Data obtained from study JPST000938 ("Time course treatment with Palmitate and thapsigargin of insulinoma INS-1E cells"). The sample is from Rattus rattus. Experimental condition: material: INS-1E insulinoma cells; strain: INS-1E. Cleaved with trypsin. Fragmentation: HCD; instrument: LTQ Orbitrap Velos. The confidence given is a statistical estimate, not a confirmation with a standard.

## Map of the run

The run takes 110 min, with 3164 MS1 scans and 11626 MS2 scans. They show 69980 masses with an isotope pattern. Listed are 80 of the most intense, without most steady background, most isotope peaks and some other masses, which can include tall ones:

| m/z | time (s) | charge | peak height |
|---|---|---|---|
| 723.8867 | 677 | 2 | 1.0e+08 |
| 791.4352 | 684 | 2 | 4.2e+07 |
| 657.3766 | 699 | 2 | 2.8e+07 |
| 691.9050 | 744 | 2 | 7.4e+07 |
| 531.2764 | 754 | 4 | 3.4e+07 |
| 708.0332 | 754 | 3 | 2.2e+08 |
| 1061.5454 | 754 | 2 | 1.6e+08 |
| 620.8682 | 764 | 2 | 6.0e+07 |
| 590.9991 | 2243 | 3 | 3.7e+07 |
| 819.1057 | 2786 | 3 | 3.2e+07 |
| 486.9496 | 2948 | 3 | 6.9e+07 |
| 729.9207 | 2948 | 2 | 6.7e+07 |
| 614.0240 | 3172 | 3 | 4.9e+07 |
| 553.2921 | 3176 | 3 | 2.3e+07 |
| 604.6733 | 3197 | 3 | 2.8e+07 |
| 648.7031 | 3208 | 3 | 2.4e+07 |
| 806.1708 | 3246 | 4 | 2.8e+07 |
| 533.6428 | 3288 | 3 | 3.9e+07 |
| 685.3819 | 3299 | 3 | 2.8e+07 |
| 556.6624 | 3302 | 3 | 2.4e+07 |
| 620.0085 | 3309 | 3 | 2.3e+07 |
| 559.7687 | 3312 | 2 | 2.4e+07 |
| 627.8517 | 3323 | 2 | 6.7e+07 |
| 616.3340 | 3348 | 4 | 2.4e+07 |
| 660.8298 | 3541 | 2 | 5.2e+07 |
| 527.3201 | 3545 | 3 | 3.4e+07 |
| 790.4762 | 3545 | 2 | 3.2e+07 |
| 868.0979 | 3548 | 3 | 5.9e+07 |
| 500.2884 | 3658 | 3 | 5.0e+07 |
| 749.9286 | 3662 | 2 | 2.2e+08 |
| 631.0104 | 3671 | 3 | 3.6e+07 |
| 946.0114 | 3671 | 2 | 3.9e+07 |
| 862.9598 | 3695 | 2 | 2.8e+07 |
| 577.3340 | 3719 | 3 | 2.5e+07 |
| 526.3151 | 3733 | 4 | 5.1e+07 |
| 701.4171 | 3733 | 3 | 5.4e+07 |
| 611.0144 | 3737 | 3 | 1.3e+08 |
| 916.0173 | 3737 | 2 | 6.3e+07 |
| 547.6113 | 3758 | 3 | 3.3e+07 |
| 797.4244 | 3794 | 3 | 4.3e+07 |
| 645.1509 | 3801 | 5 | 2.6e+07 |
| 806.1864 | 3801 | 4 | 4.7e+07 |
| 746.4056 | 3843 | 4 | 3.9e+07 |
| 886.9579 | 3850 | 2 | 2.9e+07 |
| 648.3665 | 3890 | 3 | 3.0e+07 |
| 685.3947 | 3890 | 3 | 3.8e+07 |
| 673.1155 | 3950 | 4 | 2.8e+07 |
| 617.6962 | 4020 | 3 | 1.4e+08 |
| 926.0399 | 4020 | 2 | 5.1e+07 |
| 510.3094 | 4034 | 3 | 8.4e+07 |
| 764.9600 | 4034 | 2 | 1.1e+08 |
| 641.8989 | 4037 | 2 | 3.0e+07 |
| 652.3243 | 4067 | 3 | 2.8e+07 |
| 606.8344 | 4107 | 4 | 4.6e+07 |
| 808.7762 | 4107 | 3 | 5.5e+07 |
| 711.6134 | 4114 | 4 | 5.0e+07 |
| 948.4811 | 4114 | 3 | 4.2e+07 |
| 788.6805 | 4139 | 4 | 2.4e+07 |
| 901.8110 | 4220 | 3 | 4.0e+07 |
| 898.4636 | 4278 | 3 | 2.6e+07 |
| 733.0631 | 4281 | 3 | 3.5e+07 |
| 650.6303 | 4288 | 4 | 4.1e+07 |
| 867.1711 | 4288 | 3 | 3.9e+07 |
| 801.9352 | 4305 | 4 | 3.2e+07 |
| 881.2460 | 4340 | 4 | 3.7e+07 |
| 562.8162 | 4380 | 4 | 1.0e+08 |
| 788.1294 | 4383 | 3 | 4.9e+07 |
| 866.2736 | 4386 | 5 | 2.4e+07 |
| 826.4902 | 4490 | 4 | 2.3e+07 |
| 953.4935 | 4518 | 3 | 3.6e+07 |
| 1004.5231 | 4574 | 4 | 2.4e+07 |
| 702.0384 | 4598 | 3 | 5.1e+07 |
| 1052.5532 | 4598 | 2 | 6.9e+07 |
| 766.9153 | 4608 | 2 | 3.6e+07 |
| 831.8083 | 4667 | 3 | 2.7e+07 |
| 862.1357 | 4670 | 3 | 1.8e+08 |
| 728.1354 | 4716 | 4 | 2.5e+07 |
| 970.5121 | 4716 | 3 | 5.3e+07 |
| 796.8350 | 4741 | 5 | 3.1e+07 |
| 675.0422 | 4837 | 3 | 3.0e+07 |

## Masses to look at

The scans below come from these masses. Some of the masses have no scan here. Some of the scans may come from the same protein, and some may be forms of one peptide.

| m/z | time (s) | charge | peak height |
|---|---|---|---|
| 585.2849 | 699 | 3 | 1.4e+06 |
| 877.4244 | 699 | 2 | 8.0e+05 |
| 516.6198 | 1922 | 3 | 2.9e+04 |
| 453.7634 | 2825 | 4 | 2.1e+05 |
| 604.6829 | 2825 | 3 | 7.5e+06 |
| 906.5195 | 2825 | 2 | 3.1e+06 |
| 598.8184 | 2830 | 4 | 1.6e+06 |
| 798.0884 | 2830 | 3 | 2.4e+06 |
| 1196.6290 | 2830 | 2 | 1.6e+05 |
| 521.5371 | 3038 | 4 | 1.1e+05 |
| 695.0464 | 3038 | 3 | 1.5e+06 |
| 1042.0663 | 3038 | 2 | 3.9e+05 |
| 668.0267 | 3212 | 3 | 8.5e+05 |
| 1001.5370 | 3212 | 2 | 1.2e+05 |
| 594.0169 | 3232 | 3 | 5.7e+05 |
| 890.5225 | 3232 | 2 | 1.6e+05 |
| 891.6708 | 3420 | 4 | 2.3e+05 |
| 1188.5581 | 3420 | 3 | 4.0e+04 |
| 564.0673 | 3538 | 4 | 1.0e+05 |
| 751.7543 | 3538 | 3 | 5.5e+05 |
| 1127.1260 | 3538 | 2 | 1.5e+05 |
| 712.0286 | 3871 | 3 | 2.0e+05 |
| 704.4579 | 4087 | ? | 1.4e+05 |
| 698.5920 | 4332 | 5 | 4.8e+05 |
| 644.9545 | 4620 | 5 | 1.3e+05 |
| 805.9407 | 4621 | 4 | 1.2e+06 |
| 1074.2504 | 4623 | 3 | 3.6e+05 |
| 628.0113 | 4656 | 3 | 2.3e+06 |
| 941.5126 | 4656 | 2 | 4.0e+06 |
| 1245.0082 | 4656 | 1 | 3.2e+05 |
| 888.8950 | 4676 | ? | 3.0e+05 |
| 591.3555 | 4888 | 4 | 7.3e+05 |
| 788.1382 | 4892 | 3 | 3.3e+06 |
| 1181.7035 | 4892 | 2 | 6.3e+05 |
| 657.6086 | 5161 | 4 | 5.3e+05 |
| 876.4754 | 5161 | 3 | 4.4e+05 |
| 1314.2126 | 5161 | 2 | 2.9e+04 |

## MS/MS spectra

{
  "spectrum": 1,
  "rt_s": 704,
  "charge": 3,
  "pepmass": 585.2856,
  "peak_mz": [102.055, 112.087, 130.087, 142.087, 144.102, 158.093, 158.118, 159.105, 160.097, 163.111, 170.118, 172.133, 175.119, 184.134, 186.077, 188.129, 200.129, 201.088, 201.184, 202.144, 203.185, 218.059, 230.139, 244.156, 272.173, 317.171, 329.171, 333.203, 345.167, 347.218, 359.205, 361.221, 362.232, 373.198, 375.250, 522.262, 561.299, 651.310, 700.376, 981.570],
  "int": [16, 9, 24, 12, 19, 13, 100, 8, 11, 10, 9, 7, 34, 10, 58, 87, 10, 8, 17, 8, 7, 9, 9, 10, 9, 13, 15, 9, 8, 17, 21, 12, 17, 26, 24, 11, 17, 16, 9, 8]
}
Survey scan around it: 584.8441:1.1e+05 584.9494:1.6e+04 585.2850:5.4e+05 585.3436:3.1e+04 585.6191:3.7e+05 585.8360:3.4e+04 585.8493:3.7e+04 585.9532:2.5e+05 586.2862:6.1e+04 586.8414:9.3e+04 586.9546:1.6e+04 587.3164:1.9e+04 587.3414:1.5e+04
Proposed sequence: [iTRAQ8plex]-GC[Carbamidomethyl]EAEADRAEVSR 0.99
Source protein: Ribosomal RNA processing 12 (Rrp12, M0R3M8, Rattus norvegicus)
Annotation: 175.119 is y1; 361.221 is y3; 561.299 is y5; 359.205 is y6++; 362.232 is b1; 522.262 is b2; 651.310 is b3; 158.093 is y1-NH3; 700.376 is y6-NH3; 102.055 is E immonium; 112.087 is R-NH3 immonium

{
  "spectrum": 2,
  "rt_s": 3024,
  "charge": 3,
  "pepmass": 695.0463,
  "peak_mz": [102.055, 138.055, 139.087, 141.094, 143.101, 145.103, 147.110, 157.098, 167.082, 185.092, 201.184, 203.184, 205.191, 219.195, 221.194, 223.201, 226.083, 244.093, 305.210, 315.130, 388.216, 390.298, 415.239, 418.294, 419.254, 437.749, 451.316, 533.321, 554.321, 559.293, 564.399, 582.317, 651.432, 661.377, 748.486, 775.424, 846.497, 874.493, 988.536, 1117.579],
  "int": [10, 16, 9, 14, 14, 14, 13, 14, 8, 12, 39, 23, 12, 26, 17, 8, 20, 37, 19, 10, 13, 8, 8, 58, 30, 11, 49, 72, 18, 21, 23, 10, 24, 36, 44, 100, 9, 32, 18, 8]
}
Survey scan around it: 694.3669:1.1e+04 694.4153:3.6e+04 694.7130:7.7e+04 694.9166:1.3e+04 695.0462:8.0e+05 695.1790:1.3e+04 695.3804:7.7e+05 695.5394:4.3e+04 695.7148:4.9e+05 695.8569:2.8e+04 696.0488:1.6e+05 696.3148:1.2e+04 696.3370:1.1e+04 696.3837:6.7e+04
Proposed sequence: [iTRAQ8plex]-LDQNVNEAM[Oxidation]PSLK[iTRAQ8plex] 0.99
Source protein: Similar to human chromosome 5 open reading frame 15 (C10h5orf15, D3ZQ77, Rattus norvegicus)
Annotation: 451.316 is y1; 564.399 is y2; 651.432 is y3; 748.486 is y4; 418.294 is b1; 533.321 is b2; 661.377 is b3; 775.424 is b4; 874.493 is b5; 988.536 is b6; 1117.579 is b7; 390.298 is a1; 846.497 is a5; 157.098 is int(PS-CO); 167.082 is int(PS-H2O); 185.092 is int(PS); 244.093 is int(DQ); 315.130 is int(NEA); 102.055 is E immonium; 305.210 is whole tag

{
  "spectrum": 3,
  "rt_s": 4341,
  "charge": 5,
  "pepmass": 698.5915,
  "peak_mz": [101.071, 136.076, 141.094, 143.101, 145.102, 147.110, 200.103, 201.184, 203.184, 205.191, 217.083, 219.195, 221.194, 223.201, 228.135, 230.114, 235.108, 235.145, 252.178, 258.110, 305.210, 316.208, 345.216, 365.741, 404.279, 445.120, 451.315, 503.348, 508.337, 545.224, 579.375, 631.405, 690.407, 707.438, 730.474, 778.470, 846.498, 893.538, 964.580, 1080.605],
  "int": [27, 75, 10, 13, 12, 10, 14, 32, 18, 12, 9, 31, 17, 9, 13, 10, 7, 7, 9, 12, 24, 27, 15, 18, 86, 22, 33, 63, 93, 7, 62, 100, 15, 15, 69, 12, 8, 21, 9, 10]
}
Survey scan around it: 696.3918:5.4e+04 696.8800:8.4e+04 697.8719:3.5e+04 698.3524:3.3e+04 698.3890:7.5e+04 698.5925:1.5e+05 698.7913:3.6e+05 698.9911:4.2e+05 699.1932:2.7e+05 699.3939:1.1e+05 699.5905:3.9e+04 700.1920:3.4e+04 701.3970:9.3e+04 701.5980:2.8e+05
Proposed sequence: [iTRAQ8plex]-VVQVYADTQEINLK[iTRAQ8plex]ADSEVAQAGK[iTRAQ8plex] 0.90
Source protein: Tripartite motif-containing 33 (Trim33, A0ABK0M0K4, Rattus norvegicus)
Annotation: 451.315 is y1; 508.337 is y2; 579.375 is y3; 707.438 is y4; 778.470 is y5; 404.279 is b1; 503.348 is b2; 631.405 is b3; 730.474 is b4; 893.538 is b5; 964.580 is b6; 690.407 is y4-NH3; 200.103 is int(AQ); 217.083 is int(DT); 228.135 is int(VQ); 230.114 is int(TQ); 235.108 is int(YA); 258.110 is int(QE); 101.071 is Q immonium; 136.076 is Y immonium; 305.210 is whole tag

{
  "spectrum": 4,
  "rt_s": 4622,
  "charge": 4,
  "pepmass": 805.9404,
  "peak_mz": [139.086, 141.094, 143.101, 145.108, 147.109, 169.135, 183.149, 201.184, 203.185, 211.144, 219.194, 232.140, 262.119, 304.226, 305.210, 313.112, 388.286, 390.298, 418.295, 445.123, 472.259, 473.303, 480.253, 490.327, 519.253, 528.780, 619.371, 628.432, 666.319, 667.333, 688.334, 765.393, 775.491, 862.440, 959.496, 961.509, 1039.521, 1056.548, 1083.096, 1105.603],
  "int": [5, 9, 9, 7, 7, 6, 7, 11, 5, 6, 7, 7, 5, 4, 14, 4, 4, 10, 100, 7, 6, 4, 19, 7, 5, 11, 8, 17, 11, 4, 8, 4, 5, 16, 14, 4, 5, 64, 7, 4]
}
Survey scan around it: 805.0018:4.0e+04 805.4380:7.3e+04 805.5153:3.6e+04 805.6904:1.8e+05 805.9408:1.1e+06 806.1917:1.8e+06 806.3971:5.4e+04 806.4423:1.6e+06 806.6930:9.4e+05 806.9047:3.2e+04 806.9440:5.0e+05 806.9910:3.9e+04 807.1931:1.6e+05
Proposed sequence: [iTRAQ8plex]-IPLFNTDVDNLEGK[iTRAQ8plex]PPPVFASEGR 0.90
Source protein: Pseudouridylate synthase 7 homolog (Pus7, A0A8I5ZQ13, Rattus norvegicus)
Annotation: 232.140 is y2; 519.253 is y5; 666.319 is y6; 765.393 is y7; 862.440 is y8; 959.496 is y9; 480.253 is y9++; 1056.548 is y10; 528.780 is y10++; 418.295 is b1; 628.432 is b3; 775.491 is b4; 1105.603 is b7; 1083.096 is b14++; 1039.521 is y10-NH3; 390.298 is a1; 183.149 is int(PL-CO); 211.144 is int(PL); 262.119 is int(FN); 472.259 is int(PLFN); 490.327 is int(GK[iTRAQ8plex]); 619.371 is int(EGK[iTRAQ8plex]); 688.334 is int(PLFNTD); 305.210 is whole tag; 667.333 is y6 13C

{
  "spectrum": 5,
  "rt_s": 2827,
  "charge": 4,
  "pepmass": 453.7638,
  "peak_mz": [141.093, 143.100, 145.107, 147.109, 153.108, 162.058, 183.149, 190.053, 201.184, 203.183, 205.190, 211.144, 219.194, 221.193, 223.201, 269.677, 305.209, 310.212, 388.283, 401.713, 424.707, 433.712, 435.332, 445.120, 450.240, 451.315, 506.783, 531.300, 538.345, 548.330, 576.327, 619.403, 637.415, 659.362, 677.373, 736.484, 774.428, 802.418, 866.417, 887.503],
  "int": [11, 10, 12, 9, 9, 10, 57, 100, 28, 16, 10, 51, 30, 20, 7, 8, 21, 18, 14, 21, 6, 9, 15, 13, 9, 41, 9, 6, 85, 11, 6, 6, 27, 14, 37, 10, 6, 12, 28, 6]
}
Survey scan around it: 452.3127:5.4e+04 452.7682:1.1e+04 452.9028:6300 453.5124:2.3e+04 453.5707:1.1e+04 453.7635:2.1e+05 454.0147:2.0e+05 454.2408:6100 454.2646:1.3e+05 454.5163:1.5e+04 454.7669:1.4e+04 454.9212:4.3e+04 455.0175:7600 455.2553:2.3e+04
Proposed sequence: [Acetyl]-M[Oxidation]EDK[iTRAQ8plex]PLVVSK[iTRAQ8plex] 0.99
Source protein: RCG42703, isoform CRA_a (Psmg3, A6K1T8, Rattus norvegicus)
Annotation: 451.315 is y1; 538.345 is y2; 269.677 is y2++; 637.415 is y3; 736.484 is y4; 190.053 is b1; 866.417 is b4; 433.712 is b4++; 619.403 is y3-H2O; 802.418 is b4-CH4SO; 424.707 is b4-H2O++; 162.058 is a1; 183.149 is int(PL-CO); 211.144 is int(PL); 310.212 is int(PLV); 548.330 is int(DK[iTRAQ8plex]); 659.362 is int(EDK[iTRAQ8plex]-H2O); 677.373 is int(EDK[iTRAQ8plex]); 774.428 is int(EDK[iTRAQ8plex]P); 305.209 is whole tag

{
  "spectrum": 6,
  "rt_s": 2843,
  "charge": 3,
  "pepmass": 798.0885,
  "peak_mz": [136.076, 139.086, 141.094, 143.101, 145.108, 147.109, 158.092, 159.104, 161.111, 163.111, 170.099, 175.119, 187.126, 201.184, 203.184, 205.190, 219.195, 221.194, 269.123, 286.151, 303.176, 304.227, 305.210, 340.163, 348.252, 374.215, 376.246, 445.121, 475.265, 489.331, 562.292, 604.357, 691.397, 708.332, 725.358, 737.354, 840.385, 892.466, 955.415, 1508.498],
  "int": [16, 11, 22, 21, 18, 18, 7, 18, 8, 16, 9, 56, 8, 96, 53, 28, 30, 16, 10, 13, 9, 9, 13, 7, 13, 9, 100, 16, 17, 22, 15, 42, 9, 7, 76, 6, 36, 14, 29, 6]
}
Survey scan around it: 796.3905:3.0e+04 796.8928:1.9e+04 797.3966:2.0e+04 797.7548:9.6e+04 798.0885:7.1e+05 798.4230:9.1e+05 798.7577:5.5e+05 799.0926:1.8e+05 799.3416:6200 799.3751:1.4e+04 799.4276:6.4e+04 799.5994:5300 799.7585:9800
Proposed sequence: [iTRAQ8plex]-AIDSSNLK[iTRAQ8plex]DDYSTAQR 0.99
Source protein: PCI domain-containing protein 2 (Pcid2, A0ABK0LYJ9, Rattus norvegicus)
Annotation: 175.119 is y1; 303.176 is y2; 374.215 is y3; 475.265 is y4; 562.292 is y5; 725.358 is y6; 840.385 is y7; 955.415 is y8; 376.246 is b1; 489.331 is b2; 604.357 is b3; 691.397 is b4; 892.466 is b6; 158.092 is y1-NH3; 286.151 is y2-NH3; 708.332 is y6-NH3; 348.252 is a1; 136.076 is Y immonium; 305.210 is whole tag

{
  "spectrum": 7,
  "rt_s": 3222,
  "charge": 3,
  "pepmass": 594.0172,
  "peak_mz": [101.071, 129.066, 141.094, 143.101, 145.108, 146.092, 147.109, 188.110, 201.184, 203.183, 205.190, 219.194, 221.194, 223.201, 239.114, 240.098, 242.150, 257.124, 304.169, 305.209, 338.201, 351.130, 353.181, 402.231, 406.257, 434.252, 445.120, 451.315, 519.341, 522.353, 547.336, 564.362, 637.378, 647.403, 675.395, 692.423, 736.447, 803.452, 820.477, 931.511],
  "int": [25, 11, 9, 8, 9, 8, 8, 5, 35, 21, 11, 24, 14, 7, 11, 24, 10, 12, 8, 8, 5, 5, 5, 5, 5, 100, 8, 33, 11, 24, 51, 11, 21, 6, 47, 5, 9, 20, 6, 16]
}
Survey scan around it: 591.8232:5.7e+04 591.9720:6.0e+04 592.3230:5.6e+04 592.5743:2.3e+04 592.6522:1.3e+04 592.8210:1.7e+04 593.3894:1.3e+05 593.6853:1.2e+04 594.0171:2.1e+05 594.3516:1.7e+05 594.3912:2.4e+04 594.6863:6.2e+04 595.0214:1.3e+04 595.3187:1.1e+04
Proposed sequence: [iTRAQ8plex]-ELQQQLVDAK[iTRAQ8plex] 0.99
Source protein: Taxilin gamma (Txlng, A0A0G2QC39, Rattus norvegicus)
Annotation: 451.315 is y1; 522.353 is y2; 637.378 is y3; 736.447 is y4; 434.252 is b1; 547.336 is b2; 675.395 is b3; 803.452 is b4; 931.511 is b5; 406.257 is a1; 519.341 is a2; 647.403 is a3; 242.150 is int(LQ); 257.124 is int(QQ); 101.071 is Q immonium; 305.209 is whole tag

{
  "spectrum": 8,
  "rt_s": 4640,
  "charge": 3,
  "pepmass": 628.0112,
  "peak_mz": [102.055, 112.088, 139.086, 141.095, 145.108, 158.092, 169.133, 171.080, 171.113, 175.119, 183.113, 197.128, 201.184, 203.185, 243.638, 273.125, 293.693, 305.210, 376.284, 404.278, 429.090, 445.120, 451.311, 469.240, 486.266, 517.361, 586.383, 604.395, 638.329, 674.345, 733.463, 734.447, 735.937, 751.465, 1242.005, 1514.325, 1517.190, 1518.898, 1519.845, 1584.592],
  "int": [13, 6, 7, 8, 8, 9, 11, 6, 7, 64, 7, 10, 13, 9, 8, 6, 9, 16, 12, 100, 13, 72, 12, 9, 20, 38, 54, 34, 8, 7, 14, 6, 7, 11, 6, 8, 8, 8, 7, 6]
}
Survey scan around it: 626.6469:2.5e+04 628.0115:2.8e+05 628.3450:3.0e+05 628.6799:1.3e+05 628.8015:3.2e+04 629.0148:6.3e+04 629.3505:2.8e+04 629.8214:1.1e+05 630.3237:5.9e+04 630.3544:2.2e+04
Proposed sequence: [iTRAQ8plex]-VISFIENTSTPVDR 0.99
Source protein: TBC1 domain family member 23 (Tbc1d23, D4AAH9, Rattus norvegicus)
Annotation: 175.119 is y1; 486.266 is y4; 243.638 is y4++; 674.345 is y6; 404.278 is b1; 517.361 is b2; 604.395 is b3; 751.465 is b4; 158.092 is y1-NH3; 469.240 is y4-NH3; 586.383 is b3-H2O; 733.463 is b4-H2O; 376.284 is a1; 169.133 is int(PV-CO); 197.128 is int(PV); 102.055 is E immonium; 112.088 is R-NH3 immonium; 305.210 is whole tag

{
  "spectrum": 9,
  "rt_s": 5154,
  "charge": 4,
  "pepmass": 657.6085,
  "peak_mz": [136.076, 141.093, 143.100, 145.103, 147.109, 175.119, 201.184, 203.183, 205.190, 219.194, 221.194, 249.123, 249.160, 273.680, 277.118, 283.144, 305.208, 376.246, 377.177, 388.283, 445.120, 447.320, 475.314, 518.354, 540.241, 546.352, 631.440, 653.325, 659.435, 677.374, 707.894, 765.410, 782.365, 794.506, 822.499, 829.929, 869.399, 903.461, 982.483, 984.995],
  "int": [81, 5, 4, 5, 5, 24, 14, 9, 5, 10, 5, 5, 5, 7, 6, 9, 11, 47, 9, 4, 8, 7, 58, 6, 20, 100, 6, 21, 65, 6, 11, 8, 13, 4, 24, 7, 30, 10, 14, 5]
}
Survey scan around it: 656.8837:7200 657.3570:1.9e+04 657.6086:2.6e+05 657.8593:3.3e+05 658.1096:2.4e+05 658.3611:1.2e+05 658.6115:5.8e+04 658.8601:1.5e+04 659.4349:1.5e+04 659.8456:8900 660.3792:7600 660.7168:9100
Proposed sequence: [iTRAQ8plex]-AVALYFEDK[iTRAQ8plex]LSEIYSDR 0.99
Source protein: Tripartite motif-containing 33 (Trim33, A0ABK0M0K4, Rattus norvegicus)
Annotation: 175.119 is y1; 377.177 is y3; 540.241 is y4; 653.325 is y5; 782.365 is y6; 869.399 is y7; 982.483 is y8; 707.894 is y9++; 765.410 is y10++; 829.929 is y11++; 903.461 is y12++; 984.995 is y13++; 376.246 is b1; 475.314 is b2; 546.352 is b3; 659.435 is b4; 822.499 is b5; 447.320 is a2; 518.354 is a3; 631.440 is a4; 794.506 is a5; 249.123 is int(FE-CO); 277.118 is int(FE); 677.374 is int(EDK[iTRAQ8plex]); 136.076 is Y immonium; 305.208 is whole tag

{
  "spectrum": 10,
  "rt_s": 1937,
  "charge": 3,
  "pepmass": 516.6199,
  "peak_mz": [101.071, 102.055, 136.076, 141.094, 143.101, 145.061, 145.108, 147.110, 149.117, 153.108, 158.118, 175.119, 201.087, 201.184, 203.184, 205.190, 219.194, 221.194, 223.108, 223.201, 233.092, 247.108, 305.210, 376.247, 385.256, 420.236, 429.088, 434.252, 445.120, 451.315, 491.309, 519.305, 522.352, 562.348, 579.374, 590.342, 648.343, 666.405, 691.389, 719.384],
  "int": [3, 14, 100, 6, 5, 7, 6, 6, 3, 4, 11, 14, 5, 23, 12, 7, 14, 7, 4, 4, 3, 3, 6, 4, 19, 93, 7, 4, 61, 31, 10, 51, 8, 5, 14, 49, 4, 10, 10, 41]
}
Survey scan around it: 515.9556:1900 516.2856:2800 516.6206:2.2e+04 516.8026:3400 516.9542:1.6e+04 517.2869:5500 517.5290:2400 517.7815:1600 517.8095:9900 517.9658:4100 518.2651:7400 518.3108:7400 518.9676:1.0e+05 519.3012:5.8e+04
Proposed sequence: [iTRAQ8plex]-DVAEYSGAK[iTRAQ8plex] 0.99
Source protein: RCG25530, isoform CRA_c (Slc26a6, A6I392, Rattus norvegicus)
Annotation: 451.315 is y1; 522.352 is y2; 579.374 is y3; 666.405 is y4; 420.236 is b1; 519.305 is b2; 590.342 is b3; 719.384 is b4; 491.309 is a2; 562.348 is a3; 691.389 is a4; 145.061 is int(SG); 201.087 is int(AE); 102.055 is E immonium; 136.076 is Y immonium; 305.210 is whole tag

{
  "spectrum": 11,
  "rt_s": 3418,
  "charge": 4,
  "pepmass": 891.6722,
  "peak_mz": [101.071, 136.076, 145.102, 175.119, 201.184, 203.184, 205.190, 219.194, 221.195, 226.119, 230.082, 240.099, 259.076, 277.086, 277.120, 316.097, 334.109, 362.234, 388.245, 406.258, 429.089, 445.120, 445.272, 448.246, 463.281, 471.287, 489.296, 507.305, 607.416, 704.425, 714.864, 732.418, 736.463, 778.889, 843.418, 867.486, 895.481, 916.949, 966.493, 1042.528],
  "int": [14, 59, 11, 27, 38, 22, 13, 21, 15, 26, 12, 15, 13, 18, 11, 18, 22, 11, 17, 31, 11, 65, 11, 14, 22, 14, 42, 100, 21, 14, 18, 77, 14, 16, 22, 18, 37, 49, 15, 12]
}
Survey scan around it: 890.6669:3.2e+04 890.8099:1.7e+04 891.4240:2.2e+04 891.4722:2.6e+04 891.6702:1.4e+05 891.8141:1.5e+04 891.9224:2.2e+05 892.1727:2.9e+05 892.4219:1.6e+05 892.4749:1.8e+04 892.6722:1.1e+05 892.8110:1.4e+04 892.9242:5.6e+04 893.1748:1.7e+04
Proposed sequence: [iTRAQ8plex]-TTPQYM[Oxidation]EGM[Oxidation]EQVFEQC[Carbamidomethyl]QQFEEK[iTRAQ8plex]R 0.99
Source protein: Protein kinase C and casein kinase substrate in neurons protein 1 (Pacsin1, Q9Z0W5, Rattus norvegicus)
Annotation: 175.119 is y1; 607.416 is y2; 736.463 is y3; 714.864 is y8++; 778.889 is y9++; 843.418 is y10++; 916.949 is y11++; 966.493 is y12++; 406.258 is b1; 507.305 is b2; 732.418 is b4; 895.481 is b5; 1042.528 is b6; 489.296 is b2-H2O; 704.425 is a4; 867.486 is a5; 226.119 is int(PQ); 259.076 is int(M[Oxidation]E-H2O); 277.086 is int(M[Oxidation]E); 277.120 is int(FE); 316.097 is int(M[Oxidation]EG-H2O); 334.109 is int(M[Oxidation]EG); 101.071 is Q immonium; 136.076 is Y immonium

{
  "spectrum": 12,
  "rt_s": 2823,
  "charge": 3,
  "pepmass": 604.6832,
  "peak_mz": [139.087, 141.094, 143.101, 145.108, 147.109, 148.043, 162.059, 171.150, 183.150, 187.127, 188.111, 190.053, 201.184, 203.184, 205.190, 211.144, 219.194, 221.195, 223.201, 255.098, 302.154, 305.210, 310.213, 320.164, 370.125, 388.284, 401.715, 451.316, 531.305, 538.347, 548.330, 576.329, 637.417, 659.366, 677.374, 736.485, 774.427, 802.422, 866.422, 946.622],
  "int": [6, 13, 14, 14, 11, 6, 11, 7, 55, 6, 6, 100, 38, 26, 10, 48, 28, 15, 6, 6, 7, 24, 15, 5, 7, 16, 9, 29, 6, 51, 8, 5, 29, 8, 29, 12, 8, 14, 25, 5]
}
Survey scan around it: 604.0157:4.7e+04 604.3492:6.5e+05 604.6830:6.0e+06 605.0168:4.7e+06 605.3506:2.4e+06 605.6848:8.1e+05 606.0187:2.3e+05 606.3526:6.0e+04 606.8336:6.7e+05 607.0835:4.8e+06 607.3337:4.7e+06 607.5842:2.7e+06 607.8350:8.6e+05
Same neutral mass as scan 5, in a different charge state and at about the same time. Shared peaks include scan 5's b1, b4, y1, y2, y3 and y4.
Proposed sequence: [Acetyl]-M[Oxidation]EDK[iTRAQ8plex]PLVVSK[iTRAQ8plex] 0.99
Source protein: RCG42703, isoform CRA_a (Psmg3, A6K1T8, Rattus norvegicus)
Annotation: 451.316 is y1; 538.347 is y2; 637.417 is y3; 736.485 is y4; 946.622 is y6; 190.053 is b1; 866.422 is b4; 255.098 is b2-CH4SO; 370.125 is b3-CH4SO; 802.422 is b4-CH4SO; 162.059 is a1; 310.213 is int(PLV); 659.366 is int(EDK[iTRAQ8plex]-H2O); 677.374 is int(EDK[iTRAQ8plex]); 774.427 is int(EDK[iTRAQ8plex]P); 305.210 is whole tag

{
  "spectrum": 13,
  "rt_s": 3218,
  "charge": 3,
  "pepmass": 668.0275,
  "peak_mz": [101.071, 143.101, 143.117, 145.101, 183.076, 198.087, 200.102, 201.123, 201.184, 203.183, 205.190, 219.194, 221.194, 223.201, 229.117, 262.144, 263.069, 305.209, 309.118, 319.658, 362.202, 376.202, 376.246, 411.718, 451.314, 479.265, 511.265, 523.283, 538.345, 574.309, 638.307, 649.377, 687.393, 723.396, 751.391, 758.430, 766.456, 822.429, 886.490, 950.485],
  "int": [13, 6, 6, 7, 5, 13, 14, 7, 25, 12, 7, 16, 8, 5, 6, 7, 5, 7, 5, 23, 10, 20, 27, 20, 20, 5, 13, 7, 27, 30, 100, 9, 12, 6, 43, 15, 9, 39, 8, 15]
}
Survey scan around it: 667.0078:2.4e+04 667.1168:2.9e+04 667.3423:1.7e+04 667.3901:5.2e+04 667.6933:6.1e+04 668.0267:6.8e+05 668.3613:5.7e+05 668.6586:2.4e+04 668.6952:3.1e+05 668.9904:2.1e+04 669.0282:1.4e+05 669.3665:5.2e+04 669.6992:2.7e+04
Proposed sequence: [iTRAQ8plex]-AM[Oxidation]DLAQAGSAVESK[iTRAQ8plex] 0.99
Source protein: Ribosomal RNA processing 12 (Rrp12, M0R3M8, Rattus norvegicus)
Annotation: 451.314 is y1; 538.345 is y2; 766.456 is y4; 376.246 is b1; 523.283 is b2; 638.307 is b3; 751.391 is b4; 822.429 is b5; 950.485 is b6; 649.377 is y3-H2O; 574.309 is b3-CH4SO; 687.393 is b4-CH4SO; 758.430 is b5-CH4SO; 886.490 is b6-CH4SO; 723.396 is a4; 200.102 is int(AQ); 201.123 is int(DL-CO); 229.117 is int(DL); 263.069 is int(M[Oxidation]D); 101.071 is Q immonium; 305.209 is whole tag

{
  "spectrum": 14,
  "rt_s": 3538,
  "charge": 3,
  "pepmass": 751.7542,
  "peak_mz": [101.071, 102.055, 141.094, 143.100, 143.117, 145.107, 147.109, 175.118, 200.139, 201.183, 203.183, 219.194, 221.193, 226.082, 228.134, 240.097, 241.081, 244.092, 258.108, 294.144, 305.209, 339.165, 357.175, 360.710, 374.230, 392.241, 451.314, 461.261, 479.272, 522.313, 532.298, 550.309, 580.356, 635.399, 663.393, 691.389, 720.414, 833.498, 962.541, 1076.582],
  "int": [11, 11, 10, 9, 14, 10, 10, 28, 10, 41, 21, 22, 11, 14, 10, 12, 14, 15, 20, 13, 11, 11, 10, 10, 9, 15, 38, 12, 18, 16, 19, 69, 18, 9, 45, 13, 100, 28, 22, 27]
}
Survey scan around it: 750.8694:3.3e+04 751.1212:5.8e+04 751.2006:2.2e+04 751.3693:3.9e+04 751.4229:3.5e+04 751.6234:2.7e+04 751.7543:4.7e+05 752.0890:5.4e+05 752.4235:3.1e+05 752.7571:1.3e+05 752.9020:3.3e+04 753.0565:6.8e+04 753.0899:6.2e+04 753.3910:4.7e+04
Proposed sequence: [iTRAQ8plex]-SSAIGIENIQEVQEK[iTRAQ8plex] 0.99
Source protein: Rap1 GTPase-activating protein (Rap1gap, A0A8I5ZN32, Rattus norvegicus)
Annotation: 451.314 is y1; 580.356 is y2; 392.241 is b1; 479.272 is b2; 550.309 is b3; 663.393 is b4; 720.414 is b5; 833.498 is b6; 962.541 is b7; 1076.582 is b8; 691.389 is y3-NH3; 461.261 is b2-H2O; 532.298 is b3-H2O; 522.313 is a3; 635.399 is a4; 200.139 is int(NI-CO); 226.082 is int(EN-H2O); 228.134 is int(NI); 240.097 is int(QE-H2O); 244.092 is int(EN); 258.108 is int(QE); 339.165 is int(IEN-H2O); 357.175 is int(IEN); 101.071 is Q immonium; 102.055 is E immonium; 305.209 is whole tag

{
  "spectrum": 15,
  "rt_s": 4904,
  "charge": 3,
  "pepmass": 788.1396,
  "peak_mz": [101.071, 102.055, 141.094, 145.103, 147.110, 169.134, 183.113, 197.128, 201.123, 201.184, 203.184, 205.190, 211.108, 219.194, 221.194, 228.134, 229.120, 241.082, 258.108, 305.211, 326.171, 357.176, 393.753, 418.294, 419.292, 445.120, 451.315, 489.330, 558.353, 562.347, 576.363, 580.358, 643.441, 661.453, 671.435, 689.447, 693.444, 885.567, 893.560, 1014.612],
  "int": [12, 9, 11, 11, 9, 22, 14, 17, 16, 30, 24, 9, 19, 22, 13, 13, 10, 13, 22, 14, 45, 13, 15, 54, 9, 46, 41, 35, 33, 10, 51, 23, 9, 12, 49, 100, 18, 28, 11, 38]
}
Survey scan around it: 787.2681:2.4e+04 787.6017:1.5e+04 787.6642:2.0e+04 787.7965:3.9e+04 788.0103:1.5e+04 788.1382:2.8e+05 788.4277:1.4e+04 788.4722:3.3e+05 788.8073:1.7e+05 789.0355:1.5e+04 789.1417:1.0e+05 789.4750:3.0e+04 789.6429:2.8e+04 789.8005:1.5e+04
Proposed sequence: [iTRAQ8plex]-IASLPVEVQEVSLLEK[iTRAQ8plex] 0.99
Source protein: Regulation of nuclear pre-mRNA domain-containing protein 1A (RGD1307374_predicted, A6J2K6, Rattus norvegicus)
Annotation: 451.315 is y1; 580.358 is y2; 693.444 is y3; 893.560 is y5; 418.294 is b1; 489.330 is b2; 576.363 is b3; 689.447 is b4; 885.567 is b6; 1014.612 is b7; 562.347 is y2-H2O; 558.353 is b3-H2O; 671.435 is b4-H2O; 661.453 is a4; 169.134 is int(PV-CO); 183.113 is int(SL-H2O); 197.128 is int(PV); 201.123 is int(SL); 211.108 is int(VE-H2O); 228.134 is int(VQ); 229.120 is int(VE); 258.108 is int(QE); 326.171 is int(PVE); 357.176 is int(EVQ); 101.071 is Q immonium; 102.055 is E immonium; 305.211 is whole tag; 419.292 is b1 13C

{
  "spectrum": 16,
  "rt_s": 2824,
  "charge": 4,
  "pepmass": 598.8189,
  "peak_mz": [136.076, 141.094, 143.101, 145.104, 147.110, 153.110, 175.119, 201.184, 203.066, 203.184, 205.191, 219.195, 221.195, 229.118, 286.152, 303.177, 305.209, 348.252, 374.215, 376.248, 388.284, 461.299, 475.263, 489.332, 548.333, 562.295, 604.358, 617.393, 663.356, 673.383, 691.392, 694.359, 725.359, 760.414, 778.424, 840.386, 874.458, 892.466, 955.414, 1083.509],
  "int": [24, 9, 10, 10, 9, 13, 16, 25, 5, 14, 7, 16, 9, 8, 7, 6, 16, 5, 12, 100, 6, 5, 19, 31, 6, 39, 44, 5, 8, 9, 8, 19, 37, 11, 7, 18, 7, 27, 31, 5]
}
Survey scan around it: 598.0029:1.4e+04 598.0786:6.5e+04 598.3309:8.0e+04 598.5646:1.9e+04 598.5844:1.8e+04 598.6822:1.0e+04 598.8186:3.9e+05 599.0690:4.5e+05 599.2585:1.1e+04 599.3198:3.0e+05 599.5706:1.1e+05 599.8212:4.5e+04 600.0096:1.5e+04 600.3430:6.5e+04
Same neutral mass as scan 6, at another charge and at about the same time. Recurring here: scan 6's y1, y2, y3, y4, y5, y6, y7 and y8.
Proposed sequence: [iTRAQ8plex]-AIDSSNLK[iTRAQ8plex]DDYSTAQR 0.99
Source protein: PCI domain-containing protein 2 (Pcid2, A0ABK0LYJ9, Rattus norvegicus)
Annotation: 175.119 is y1; 303.177 is y2; 374.215 is y3; 475.263 is y4; 562.295 is y5; 725.359 is y6; 840.386 is y7; 955.414 is y8; 694.359 is y9++; 376.248 is b1; 489.332 is b2; 604.358 is b3; 691.392 is b4; 778.424 is b5; 892.466 is b6; 286.152 is y2-NH3; 673.383 is b4-H2O; 760.414 is b5-H2O; 874.458 is b6-H2O; 348.252 is a1; 203.066 is int(DS); 229.118 is int(ID); 548.333 is int(K[iTRAQ8plex]D); 663.356 is int(K[iTRAQ8plex]DD); 136.076 is Y immonium; 305.209 is whole tag

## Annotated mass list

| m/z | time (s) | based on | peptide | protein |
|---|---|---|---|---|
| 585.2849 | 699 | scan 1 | [iTRAQ8plex]-GC[Carbamidomethyl]EAEADRAEVSR | Rrp12 |
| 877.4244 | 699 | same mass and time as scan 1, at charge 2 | [iTRAQ8plex]-GC[Carbamidomethyl]EAEADRAEVSR | Rrp12 |
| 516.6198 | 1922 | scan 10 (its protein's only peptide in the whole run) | [iTRAQ8plex]-DVAEYSGAK[iTRAQ8plex] | Slc26a6 (rests on one peptide) |
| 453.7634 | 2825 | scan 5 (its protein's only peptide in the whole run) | [Acetyl]-M[Oxidation]EDK[iTRAQ8plex]PLVVSK[iTRAQ8plex] | Psmg3 (rests on one peptide) |
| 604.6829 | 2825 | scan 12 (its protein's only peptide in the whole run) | [Acetyl]-M[Oxidation]EDK[iTRAQ8plex]PLVVSK[iTRAQ8plex] | Psmg3 (rests on one peptide) |
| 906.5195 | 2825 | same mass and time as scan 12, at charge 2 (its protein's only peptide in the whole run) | [Acetyl]-M[Oxidation]EDK[iTRAQ8plex]PLVVSK[iTRAQ8plex] | Psmg3 (rests on one peptide) |
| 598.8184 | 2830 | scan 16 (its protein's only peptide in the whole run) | [iTRAQ8plex]-AIDSSNLK[iTRAQ8plex]DDYSTAQR | Pcid2 (rests on one peptide) |
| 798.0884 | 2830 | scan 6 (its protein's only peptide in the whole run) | [iTRAQ8plex]-AIDSSNLK[iTRAQ8plex]DDYSTAQR | Pcid2 (rests on one peptide) |
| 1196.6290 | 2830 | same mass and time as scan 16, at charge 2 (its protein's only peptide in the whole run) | [iTRAQ8plex]-AIDSSNLK[iTRAQ8plex]DDYSTAQR | Pcid2 (rests on one peptide) |
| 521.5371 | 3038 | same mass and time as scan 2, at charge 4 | [iTRAQ8plex]-LDQNVNEAM[Oxidation]PSLK[iTRAQ8plex] | C10h5orf15 |
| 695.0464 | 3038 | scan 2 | [iTRAQ8plex]-LDQNVNEAM[Oxidation]PSLK[iTRAQ8plex] | C10h5orf15 |
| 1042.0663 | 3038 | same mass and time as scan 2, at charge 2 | [iTRAQ8plex]-LDQNVNEAM[Oxidation]PSLK[iTRAQ8plex] | C10h5orf15 |
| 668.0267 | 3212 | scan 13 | [iTRAQ8plex]-AM[Oxidation]DLAQAGSAVESK[iTRAQ8plex] | Rrp12 |
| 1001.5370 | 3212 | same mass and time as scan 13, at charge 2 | [iTRAQ8plex]-AM[Oxidation]DLAQAGSAVESK[iTRAQ8plex] | Rrp12 |
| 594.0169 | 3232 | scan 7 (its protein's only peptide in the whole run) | [iTRAQ8plex]-ELQQQLVDAK[iTRAQ8plex] | Txlng (rests on one peptide) |
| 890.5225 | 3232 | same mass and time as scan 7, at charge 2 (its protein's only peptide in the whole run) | [iTRAQ8plex]-ELQQQLVDAK[iTRAQ8plex] | Txlng (rests on one peptide) |
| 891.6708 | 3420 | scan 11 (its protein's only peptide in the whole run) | [iTRAQ8plex]-TTPQYM[Oxidation]EGM[Oxidation]EQVFEQC[Carbamidomethyl]QQFEEK[iTRAQ8plex]R | Pacsin1 (rests on one peptide) |
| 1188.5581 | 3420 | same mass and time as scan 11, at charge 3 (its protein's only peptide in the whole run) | [iTRAQ8plex]-TTPQYM[Oxidation]EGM[Oxidation]EQVFEQC[Carbamidomethyl]QQFEEK[iTRAQ8plex]R | Pacsin1 (rests on one peptide) |
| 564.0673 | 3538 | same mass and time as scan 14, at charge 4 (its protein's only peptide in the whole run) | [iTRAQ8plex]-SSAIGIENIQEVQEK[iTRAQ8plex] | Rap1gap (rests on one peptide) |
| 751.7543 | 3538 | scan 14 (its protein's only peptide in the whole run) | [iTRAQ8plex]-SSAIGIENIQEVQEK[iTRAQ8plex] | Rap1gap (rests on one peptide) |
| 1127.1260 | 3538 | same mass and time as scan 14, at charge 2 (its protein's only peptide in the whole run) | [iTRAQ8plex]-SSAIGIENIQEVQEK[iTRAQ8plex] | Rap1gap (rests on one peptide) |
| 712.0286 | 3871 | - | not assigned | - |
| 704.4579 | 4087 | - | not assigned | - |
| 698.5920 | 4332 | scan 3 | [iTRAQ8plex]-VVQVYADTQEINLK[iTRAQ8plex]ADSEVAQAGK[iTRAQ8plex] | Trim33 |
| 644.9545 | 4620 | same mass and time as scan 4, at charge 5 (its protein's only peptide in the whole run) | [iTRAQ8plex]-IPLFNTDVDNLEGK[iTRAQ8plex]PPPVFASEGR | Pus7 (rests on one peptide) |
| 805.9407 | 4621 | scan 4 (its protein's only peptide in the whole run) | [iTRAQ8plex]-IPLFNTDVDNLEGK[iTRAQ8plex]PPPVFASEGR | Pus7 (rests on one peptide) |
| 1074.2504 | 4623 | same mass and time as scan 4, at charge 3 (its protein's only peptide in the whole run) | [iTRAQ8plex]-IPLFNTDVDNLEGK[iTRAQ8plex]PPPVFASEGR | Pus7 (rests on one peptide) |
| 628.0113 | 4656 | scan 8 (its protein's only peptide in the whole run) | [iTRAQ8plex]-VISFIENTSTPVDR | Tbc1d23 (rests on one peptide) |
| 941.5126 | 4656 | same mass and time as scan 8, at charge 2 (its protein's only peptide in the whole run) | [iTRAQ8plex]-VISFIENTSTPVDR | Tbc1d23 (rests on one peptide) |
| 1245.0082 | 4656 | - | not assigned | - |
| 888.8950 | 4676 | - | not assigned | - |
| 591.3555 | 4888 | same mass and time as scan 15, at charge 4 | [iTRAQ8plex]-IASLPVEVQEVSLLEK[iTRAQ8plex] | Regulation of nuclear pre-mRNA domain-containing protein 1A (A6J2K6) |
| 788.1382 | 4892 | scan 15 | [iTRAQ8plex]-IASLPVEVQEVSLLEK[iTRAQ8plex] | Regulation of nuclear pre-mRNA domain-containing protein 1A (A6J2K6) |
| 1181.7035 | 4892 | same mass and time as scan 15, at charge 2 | [iTRAQ8plex]-IASLPVEVQEVSLLEK[iTRAQ8plex] | Regulation of nuclear pre-mRNA domain-containing protein 1A (A6J2K6) |
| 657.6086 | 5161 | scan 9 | [iTRAQ8plex]-AVALYFEDK[iTRAQ8plex]LSEIYSDR | Trim33 |
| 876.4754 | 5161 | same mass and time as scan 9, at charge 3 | [iTRAQ8plex]-AVALYFEDK[iTRAQ8plex]LSEIYSDR | Trim33 |
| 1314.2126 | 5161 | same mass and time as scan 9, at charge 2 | [iTRAQ8plex]-AVALYFEDK[iTRAQ8plex]LSEIYSDR | Trim33 |

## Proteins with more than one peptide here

- Scans 1 and 13: 2 peptides of Ribosomal RNA processing 12 (Rrp12, M0R3M8, Rattus norvegicus). These scans cover residues 601-614 and 673-685 of its 1295 residues.
- Scans 3 and 9: 2 peptides of Tripartite motif-containing 33 (Trim33, A0ABK0M0K4, Rattus norvegicus). These scans cover residues 1061-1101 of its 1144 residues.